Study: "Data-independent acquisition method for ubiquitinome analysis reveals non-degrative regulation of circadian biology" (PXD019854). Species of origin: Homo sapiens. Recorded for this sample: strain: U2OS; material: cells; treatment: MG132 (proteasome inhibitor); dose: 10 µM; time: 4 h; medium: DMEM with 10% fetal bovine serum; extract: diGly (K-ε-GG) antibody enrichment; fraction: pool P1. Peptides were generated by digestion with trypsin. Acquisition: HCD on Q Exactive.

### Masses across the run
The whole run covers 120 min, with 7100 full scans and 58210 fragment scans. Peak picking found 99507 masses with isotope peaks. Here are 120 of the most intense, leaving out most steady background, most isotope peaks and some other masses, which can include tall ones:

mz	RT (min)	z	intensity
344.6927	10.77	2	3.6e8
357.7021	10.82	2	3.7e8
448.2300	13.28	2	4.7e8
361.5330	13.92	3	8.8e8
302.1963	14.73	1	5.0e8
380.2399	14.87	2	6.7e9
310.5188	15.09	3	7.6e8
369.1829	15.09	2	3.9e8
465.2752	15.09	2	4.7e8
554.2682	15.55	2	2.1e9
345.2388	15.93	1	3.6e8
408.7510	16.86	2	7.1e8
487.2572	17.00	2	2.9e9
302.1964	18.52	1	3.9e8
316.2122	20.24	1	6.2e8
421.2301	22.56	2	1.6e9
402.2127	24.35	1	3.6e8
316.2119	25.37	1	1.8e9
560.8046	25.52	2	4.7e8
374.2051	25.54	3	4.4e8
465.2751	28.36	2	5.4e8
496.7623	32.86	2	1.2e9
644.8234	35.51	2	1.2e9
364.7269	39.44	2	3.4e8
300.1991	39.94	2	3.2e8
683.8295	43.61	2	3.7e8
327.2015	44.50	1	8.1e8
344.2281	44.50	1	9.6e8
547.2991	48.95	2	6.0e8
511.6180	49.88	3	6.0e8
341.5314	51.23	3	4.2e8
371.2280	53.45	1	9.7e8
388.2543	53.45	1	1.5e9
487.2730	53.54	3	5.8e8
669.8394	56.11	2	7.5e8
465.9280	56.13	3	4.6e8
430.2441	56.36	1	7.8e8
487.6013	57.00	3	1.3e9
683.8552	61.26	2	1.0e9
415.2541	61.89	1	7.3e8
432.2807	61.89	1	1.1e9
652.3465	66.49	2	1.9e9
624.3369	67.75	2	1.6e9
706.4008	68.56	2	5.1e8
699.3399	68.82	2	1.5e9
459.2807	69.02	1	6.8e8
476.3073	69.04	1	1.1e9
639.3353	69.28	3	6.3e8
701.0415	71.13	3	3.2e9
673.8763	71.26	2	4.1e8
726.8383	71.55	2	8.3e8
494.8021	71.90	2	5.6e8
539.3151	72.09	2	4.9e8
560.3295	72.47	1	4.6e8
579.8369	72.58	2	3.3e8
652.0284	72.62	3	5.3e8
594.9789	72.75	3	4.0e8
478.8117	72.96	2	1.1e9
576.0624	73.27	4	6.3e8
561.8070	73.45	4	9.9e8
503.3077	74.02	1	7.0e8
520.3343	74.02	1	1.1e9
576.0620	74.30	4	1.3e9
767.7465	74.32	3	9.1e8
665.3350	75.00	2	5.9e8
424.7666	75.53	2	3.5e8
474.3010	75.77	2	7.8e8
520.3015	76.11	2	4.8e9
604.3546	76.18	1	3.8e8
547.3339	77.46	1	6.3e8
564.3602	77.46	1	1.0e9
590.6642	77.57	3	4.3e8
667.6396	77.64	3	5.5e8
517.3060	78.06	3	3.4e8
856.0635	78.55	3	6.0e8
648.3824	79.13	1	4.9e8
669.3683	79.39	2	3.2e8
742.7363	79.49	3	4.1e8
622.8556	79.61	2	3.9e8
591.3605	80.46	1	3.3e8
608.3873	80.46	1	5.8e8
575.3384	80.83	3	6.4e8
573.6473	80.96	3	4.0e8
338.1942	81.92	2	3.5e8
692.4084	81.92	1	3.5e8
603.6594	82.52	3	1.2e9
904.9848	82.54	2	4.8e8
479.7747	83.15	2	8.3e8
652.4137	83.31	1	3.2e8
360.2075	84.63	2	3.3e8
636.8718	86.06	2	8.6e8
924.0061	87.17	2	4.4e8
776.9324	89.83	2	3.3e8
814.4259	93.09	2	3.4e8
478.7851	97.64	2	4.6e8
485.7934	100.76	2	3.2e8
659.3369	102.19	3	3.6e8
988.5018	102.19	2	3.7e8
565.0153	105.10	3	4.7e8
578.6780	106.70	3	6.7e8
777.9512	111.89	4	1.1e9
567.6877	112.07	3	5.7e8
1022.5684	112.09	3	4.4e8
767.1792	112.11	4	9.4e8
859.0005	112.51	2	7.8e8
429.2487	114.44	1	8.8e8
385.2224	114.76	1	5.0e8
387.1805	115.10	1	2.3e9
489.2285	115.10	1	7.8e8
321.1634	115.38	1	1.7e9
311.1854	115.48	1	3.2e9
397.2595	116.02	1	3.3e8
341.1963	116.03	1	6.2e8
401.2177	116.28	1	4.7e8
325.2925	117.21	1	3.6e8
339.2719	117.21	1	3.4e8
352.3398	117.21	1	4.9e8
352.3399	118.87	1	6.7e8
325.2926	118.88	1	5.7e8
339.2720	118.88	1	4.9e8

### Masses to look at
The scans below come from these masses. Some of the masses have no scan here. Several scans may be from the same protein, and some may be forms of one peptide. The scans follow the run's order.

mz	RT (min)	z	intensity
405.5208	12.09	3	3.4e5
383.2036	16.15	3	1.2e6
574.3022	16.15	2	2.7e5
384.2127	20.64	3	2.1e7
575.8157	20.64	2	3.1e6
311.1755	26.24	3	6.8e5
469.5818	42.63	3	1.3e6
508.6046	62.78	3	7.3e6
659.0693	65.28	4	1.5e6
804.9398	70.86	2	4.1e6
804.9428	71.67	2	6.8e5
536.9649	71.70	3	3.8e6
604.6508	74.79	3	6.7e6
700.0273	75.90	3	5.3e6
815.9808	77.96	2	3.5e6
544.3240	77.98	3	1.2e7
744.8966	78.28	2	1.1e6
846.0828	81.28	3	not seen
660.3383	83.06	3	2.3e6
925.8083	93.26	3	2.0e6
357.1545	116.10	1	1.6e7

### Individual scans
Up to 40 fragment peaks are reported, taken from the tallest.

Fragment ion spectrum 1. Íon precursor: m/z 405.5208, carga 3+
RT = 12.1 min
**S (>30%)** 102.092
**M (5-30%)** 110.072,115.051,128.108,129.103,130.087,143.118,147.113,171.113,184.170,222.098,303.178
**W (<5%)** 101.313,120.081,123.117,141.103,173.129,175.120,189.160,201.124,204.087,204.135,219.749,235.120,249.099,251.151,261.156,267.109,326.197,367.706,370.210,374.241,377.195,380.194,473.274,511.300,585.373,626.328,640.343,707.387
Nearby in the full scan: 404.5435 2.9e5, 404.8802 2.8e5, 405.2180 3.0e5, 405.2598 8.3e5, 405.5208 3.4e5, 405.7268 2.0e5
Rank 1: not identified

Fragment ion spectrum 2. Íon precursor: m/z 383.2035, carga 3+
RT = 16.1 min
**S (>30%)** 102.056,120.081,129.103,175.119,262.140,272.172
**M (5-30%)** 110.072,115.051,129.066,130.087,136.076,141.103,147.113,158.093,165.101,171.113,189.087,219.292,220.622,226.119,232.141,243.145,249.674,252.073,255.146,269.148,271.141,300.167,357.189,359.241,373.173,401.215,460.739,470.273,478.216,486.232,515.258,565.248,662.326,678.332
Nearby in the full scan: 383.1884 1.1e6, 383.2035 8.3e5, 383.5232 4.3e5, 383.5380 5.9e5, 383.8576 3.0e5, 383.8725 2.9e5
Rank 1: LGGK(+114.04)LSSEDK
Confidence: 0.99
Also possible: none close
Protein: Endoplasmic reticulum chaperone BiP (HSPA5, P11021)
Matched peaks: 102.056: imm E | 129.103: y1-H2O | 130.087: y1-NH3 | 147.113: y1 | 171.113: b2 | 262.140: y2 | 357.189: int GGK(+114.04) | 373.173: y3-H2O | 460.739: y7++ | 470.273: b4 | 478.216: y4 | 565.248: y5 | 678.332: y6

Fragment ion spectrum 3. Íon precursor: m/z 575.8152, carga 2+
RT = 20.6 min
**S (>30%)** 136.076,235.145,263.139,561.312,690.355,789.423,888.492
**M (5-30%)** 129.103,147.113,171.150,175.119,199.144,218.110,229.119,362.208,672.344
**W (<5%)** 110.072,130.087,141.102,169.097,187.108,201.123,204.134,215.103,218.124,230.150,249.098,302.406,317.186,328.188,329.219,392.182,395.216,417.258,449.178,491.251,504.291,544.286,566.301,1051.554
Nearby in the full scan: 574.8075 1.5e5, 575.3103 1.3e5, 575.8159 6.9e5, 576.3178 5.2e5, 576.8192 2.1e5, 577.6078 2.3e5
Rank 1: VYVVEGSK(+114.04)R
Confidence: 0.99
Also possible: none close
Protein: CAAX prenyl protease 1 homolog (ZMPSTE24, O75844)
Matched peaks: 136.076: imm Y | 171.150: int VV-CO | 175.119: y1 | 199.144: int VV | 201.123: int VE-CO | 229.119: int VE | 235.145: a2 | 263.139: b2 | 328.188: int VVE | 362.208: b3 | 395.216: y6++ | 417.258: y2 | 491.251: int YVVE | 504.291: y3 | 544.286: y4-NH3 | 561.312: y4 | 672.344: y5-H2O | 690.355: y5 | 789.423: y6 | 888.492: y7 | 1051.554: y8

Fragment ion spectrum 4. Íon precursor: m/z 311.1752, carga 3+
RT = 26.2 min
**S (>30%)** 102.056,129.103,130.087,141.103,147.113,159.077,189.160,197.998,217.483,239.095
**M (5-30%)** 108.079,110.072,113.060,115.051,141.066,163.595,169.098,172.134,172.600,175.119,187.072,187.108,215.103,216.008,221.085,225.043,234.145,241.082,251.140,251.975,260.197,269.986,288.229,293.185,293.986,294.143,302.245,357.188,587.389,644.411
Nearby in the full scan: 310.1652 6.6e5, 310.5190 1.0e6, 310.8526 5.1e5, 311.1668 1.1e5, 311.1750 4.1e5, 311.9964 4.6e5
Rank 1: EEKLADVK
Confidence: 0.35
Also possible: GRMRFHK (0.05)
The fragments do not clearly separate these candidates.
Protein: Echinoderm microtubule-associated protein-like 1 (EML1, O00423), if the peptide is right
Matched peaks for the leading candidate: 102.056: a1 | 129.103: y1-H2O | 130.087: y1-NH3 | 147.113: y1 | 241.082: b2-H2O

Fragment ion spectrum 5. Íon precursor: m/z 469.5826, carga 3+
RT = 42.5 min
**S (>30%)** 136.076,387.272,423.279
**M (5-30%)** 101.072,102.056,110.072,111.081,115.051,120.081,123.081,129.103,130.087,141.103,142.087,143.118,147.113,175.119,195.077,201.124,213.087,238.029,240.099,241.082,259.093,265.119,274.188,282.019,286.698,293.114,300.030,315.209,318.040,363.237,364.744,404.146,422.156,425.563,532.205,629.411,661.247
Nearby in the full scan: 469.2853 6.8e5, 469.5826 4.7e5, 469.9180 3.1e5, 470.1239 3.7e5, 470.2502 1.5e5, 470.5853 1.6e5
Rank 1: QEYEEVK(+114.04)LVR
Confidence: 0.99
Also possible: none close
Protein: Structural maintenance of chromosomes protein 5 (SMC5, Q8IY18)
Matched peaks: 101.072: a1 | 102.056: imm E | 136.076: imm Y | 175.119: y1 | 240.099: b2-H2O | 241.082: b2-NH3 | 274.188: y2 | 315.209: y4++ | 364.744: y5++ | 387.272: y3 | 404.146: b3-NH3 | 422.156: int EYE | 532.205: b4-H2O | 629.411: y4 | 661.247: b5-H2O

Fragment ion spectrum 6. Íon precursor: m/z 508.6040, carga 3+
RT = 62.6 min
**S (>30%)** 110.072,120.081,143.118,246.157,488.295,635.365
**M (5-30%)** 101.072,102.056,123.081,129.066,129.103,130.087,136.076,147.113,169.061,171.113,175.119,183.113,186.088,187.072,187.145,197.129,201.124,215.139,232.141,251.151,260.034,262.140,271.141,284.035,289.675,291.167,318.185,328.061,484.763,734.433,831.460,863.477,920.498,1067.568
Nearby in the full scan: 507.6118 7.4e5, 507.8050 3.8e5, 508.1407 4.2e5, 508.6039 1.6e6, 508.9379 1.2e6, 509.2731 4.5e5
Rank 1: IGQGTFGEVFK(+114.04)AR
Confidence: 0.99
Also possible: none close
Protein: Cyclin-dependent kinase 9 (CDK9, P50750)
Matched peaks: 101.072: imm Q | 102.056: imm E | 120.081: imm F | 143.118: a2 | 169.061: int GE-H2O | 171.113: b2 | 175.119: y1 | 186.088: int GQ | 187.072: int GE | 246.157: y2 | 318.185: y4++ | 488.295: y3 | 635.365: y4 | 734.433: y5 | 863.477: y6 | 920.498: y7 | 1067.568: y8

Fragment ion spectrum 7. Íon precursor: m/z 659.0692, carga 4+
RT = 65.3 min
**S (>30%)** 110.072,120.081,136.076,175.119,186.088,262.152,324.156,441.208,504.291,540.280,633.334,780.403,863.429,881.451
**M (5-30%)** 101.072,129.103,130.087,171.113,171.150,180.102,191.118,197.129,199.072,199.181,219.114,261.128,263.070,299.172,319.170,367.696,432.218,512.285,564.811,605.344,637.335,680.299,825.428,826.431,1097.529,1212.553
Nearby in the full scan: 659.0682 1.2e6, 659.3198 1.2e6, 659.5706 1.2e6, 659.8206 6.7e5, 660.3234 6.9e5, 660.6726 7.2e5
Rank 1: TTTHVPPELGQIM(+15.99)DSETFEK(+114.04)SR
Confidence: 0.99
Also possible: none close
Protein: CAAX prenyl protease 1 homolog (ZMPSTE24, O75844)
Matched peaks: 101.072: imm Q | 110.072: imm H | 120.081: imm F | 171.113: int LG | 175.119: y1 | 186.088: int GQ | 197.129: int VP | 261.128: int IM(+15.99) | 262.152: y2 | 263.070: int M(+15.99)D | 299.172: int LGQ | 319.170: b6++ | 324.156: int PPE | 367.696: b7++ | 432.218: b8++ | 441.208: b4 | 504.291: y3 | 512.285: a5 | 540.280: b5 | 633.334: y4 | 637.335: b6 | 680.299: y10++ | 780.403: y5 | 863.429: b8 | 881.451: y6 | 1097.529: y8 | 1212.553: y9

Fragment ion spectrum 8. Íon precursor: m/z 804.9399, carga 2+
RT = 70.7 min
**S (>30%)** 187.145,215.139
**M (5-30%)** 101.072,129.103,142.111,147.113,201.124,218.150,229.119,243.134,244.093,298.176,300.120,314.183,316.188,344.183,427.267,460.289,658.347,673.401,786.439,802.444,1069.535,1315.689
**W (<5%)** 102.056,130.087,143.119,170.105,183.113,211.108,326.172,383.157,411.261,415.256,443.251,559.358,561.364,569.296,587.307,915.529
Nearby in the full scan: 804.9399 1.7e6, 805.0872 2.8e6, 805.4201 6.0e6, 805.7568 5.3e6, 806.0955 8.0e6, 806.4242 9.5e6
Rank 1: LAK(+114.04)IGQGTFGEVFK
Confidence: 0.90
Also possible: none close
Protein: Cyclin-dependent kinase 9 (CDK9, P50750)
Matched peaks: 101.072: imm Q | 102.056: imm E | 129.103: y1-H2O | 130.087: y1-NH3 | 147.113: y1 | 427.267: b3 | 1069.535: y10

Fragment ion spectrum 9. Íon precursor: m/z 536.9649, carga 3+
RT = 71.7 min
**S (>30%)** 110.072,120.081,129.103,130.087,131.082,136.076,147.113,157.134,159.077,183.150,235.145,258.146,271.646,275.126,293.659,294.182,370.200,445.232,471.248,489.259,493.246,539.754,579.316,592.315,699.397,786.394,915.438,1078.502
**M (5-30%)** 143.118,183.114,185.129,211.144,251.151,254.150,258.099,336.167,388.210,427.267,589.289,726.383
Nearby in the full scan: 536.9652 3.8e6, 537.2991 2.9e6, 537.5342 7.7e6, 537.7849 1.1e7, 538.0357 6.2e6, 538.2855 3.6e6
Rank 1: LAK(+114.04)IGQGTFGEVFK
Confidence: 0.90
Also possible: none close
Protein: Cyclin-dependent kinase 9 (CDK9, P50750)
Matched peaks: 120.081: imm F | 129.103: y1-H2O | 130.087: y1-NH3 | 147.113: y1 | 157.134: a2 | 185.129: b2 | 294.182: y2 | 427.267: b3 | 579.316: y5 | 726.383: y6
Apparently also in the isolation window: HHITPLLSAVYEGHVSC(+57.02)VK (4+), giving 275.126: b2 | 388.210: b3 | 489.259: b4 | 493.246: y4 | 592.315: y5 | 699.397: b6 | 786.394: y7 | 915.438: y8 | 1078.502: y9

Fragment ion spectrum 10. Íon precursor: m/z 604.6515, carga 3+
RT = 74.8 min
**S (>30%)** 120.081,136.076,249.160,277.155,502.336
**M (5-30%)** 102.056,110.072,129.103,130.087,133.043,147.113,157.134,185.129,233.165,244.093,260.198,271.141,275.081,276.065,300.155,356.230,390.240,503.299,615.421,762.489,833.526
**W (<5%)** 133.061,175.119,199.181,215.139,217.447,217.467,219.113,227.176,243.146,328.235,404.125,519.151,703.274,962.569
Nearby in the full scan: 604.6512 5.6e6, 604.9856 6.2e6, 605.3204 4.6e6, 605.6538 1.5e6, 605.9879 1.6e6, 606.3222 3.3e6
Rank 1: YLLADC(+57.02)NEAFIK(+114.04)IK
Confidence: 0.99
Also possible: none close
Protein: Double-strand-break repair protein rad21 homolog (RAD21, O60216)
Matched peaks: 102.056: imm E | 120.081: imm F | 129.103: y1-H2O | 130.087: y1-NH3 | 133.043: imm C(cam) | 136.076: imm Y | 147.113: y1 | 157.134: int LA-CO | 185.129: int LA | 199.181: int LL-CO | 219.113: int AF | 227.176: int LL | 244.093: int NE | 249.160: a2 | 260.198: y2 | 275.081: int C(+57.02)N | 276.065: int DC(+57.02) | 277.155: b2 | 300.155: int LAD | 328.235: int IK(+114.04)-CO | 356.230: int IK(+114.04) | 390.240: b3 | 404.125: int C(+57.02)NE | 502.336: y3 | 503.299: int FIK(+114.04) | 519.151: int DC(+57.02)NE | 615.421: y4 | 762.489: y5 | 833.526: y6 | 962.569: y7

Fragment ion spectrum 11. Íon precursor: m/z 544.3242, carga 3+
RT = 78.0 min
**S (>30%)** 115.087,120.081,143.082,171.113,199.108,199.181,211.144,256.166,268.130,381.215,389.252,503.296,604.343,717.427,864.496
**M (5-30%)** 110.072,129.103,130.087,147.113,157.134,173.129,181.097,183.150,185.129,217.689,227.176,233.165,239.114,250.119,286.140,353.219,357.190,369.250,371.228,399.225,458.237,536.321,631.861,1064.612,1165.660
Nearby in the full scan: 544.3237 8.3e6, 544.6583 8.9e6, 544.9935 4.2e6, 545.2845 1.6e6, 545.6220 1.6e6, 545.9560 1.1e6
Rank 1: AAILPTSIFLTNK(+114.04)K
Confidence: 0.99
Also possible: none close
Protein: Protein arginine N-methyltransferase 5 (PRMT5, O14744)
Matched peaks: 115.087: a2 | 120.081: imm F | 129.103: y1-H2O | 130.087: y1-NH3 | 143.082: b2 | 147.113: y1 | 157.134: int AI-CO | 171.113: int PT-CO | 181.097: int PT-H2O | 183.150: int LP-CO | 185.129: int AI | 199.108: int PT | 199.181: int IL-CO | 211.144: int LP | 227.176: int IL | 256.166: b3 | 268.130: int PTS-H2O | 286.140: int PTS | 357.190: int NK(+114.04) | 369.250: b4 | 389.252: y2 | 399.225: int LPTS | 458.237: int TNK(+114.04) | 503.296: y3 | 604.343: y4 | 631.861: y10++ | 717.427: y5 | 864.496: y6 | 1064.612: y8 | 1165.660: y9

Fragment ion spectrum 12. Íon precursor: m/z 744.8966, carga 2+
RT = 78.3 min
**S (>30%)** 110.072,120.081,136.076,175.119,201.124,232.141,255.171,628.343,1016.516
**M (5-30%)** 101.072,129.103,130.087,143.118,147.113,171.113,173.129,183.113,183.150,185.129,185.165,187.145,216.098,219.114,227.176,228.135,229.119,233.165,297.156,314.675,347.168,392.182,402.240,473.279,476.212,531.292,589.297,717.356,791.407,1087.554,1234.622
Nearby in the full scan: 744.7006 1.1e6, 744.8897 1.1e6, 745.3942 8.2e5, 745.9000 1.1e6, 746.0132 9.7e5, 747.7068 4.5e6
Rank 1: no confident match

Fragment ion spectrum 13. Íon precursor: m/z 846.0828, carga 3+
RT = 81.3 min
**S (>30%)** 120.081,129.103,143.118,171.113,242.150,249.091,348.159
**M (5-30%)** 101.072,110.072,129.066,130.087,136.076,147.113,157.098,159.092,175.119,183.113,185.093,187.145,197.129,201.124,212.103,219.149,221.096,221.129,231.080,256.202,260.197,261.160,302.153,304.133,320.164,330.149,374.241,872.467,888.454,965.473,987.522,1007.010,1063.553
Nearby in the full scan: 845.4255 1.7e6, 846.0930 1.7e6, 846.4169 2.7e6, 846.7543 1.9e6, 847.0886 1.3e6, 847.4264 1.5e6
Rank 1: M(+15.99)TVLFVYNGPHM(+15.99)LEPNTWNLK
Confidence: 0.90
Also possible: none close
Protein: Structural maintenance of chromosomes protein 5 (SMC5, Q8IY18)
Matched peaks: 110.072: imm H | 120.081: imm F | 129.103: y1-H2O | 130.087: y1-NH3 | 136.076: imm Y | 147.113: y1 | 159.092: imm W | 183.113: int TV-H2O | 185.093: b2-CH4SO | 201.124: int TV | 212.103: int PN | 221.096: a2 | 231.080: b2-H2O | 249.091: b2 | 260.197: y2 | 261.160: int LF | 320.164: a3 | 330.149: b3-H2O | 348.159: b3 | 374.241: y3 | 872.467: y7

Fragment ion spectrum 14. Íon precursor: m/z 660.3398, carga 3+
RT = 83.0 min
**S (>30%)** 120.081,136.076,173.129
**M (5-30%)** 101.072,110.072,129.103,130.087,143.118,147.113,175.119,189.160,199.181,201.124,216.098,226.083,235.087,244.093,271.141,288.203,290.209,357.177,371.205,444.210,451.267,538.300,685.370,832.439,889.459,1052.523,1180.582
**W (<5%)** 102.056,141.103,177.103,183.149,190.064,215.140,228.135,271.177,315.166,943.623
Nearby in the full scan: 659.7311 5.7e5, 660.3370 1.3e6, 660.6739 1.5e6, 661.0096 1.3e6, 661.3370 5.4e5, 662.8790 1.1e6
Rank 1: SLNELK(+114.04)QYGFFSYLR
Confidence: 0.99
Also possible: none close
Protein: Structural maintenance of chromosomes protein 5 (SMC5, Q8IY18)
Matched peaks: 101.072: imm Q | 102.056: imm E | 120.081: imm F | 136.076: imm Y | 173.129: a2 | 175.119: y1 | 201.124: b2 | 216.098: int NE-CO | 226.083: int NE-H2O | 228.135: int LN | 244.093: int NE | 271.177: y2-NH3 | 288.203: y2 | 315.166: b3 | 357.177: int LNE | 371.205: int K(+114.04)Q | 444.210: b4 | 451.267: y3 | 538.300: y4 | 685.370: y5 | 832.439: y6 | 889.459: y7 | 1052.523: y8 | 1180.582: y9

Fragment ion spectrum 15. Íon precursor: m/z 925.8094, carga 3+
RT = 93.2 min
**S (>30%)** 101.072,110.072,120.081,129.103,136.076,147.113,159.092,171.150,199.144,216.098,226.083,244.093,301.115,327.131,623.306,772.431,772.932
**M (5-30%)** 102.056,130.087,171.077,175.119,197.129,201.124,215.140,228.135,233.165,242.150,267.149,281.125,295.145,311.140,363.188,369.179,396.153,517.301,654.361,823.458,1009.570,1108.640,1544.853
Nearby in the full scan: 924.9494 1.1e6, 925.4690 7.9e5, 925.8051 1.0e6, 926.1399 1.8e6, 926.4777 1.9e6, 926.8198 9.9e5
Rank 1: ENTSQYFFITPK(+114.04)LLQNLPYSEK with an M+1 precursor
Confidence: 0.55
Also possible: none close
Protein: Structural maintenance of chromosomes protein 5 (SMC5, Q8IY18), if the peptide is right
Matched peaks: 101.072: imm Q | 102.056: a1 | 120.081: imm F | 129.103: y1-H2O | 130.087: y1-NH3 | 136.076: imm Y | 147.113: y1 | 197.129: int IT-H2O | 215.140: int IT | 216.098: a2 | 226.083: b2-H2O | 228.135: int NL | 242.150: int LQ | 244.093: b2 | 267.149: int FF-CO | 295.145: int FF | 311.140: int YF | 327.131: b3-H2O | 363.188: y3 | 623.306: y5 | 772.431: y12++ | 772.932: y12++ 13C

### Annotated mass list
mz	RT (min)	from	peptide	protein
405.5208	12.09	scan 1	unlabelled	-
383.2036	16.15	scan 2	LGGK(+114.04)LSSEDK	HSPA5
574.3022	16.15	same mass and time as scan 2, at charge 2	LGGK(+114.04)LSSEDK	HSPA5
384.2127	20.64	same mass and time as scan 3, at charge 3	VYVVEGSK(+114.04)R	ZMPSTE24
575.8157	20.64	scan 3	VYVVEGSK(+114.04)R	ZMPSTE24
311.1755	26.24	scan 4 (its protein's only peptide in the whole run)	EEKLADVK (only a guess)	EML1, if the peptide is right (rests on one peptide)
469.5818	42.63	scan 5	QEYEEVK(+114.04)LVR	SMC5
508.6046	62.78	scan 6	IGQGTFGEVFK(+114.04)AR	CDK9
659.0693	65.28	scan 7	TTTHVPPELGQIM(+15.99)DSETFEK(+114.04)SR	ZMPSTE24
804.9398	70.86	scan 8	LAK(+114.04)IGQGTFGEVFK	CDK9
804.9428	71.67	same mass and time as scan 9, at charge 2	LAK(+114.04)IGQGTFGEVFK	CDK9
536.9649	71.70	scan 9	LAK(+114.04)IGQGTFGEVFK	CDK9
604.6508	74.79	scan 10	YLLADC(+57.02)NEAFIK(+114.04)IK	RAD21
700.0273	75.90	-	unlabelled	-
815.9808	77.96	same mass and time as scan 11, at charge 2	AAILPTSIFLTNK(+114.04)K	PRMT5
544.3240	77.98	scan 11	AAILPTSIFLTNK(+114.04)K	PRMT5
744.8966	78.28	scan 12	unlabelled	-
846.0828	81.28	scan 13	M(+15.99)TVLFVYNGPHM(+15.99)LEPNTWNLK	SMC5
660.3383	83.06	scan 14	SLNELK(+114.04)QYGFFSYLR	SMC5
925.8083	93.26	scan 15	ENTSQYFFITPK(+114.04)LLQNLPYSEK with an M+1 precursor (uncertain)	SMC5, if the peptide is right
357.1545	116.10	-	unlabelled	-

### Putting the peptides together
- Scans 3 and 7: 2 peptides of CAAX prenyl protease 1 homolog (ZMPSTE24, O75844). These scans cover residues 47-68 and 252-260 of its 475 residues.
- Scans 5, 13 and 14: 3 peptides of Structural maintenance of chromosomes protein 5 (SMC5, Q8IY18). These scans cover residues 280-289, 553-567 and 1066-1086 of its 1101 residues. Scan 15 may belong here too.
- Scans 6, 8 and 9: 2 peptides of Cyclin-dependent kinase 9 (CDK9, P50750). These scans cover residues 22-37 of its 372 residues.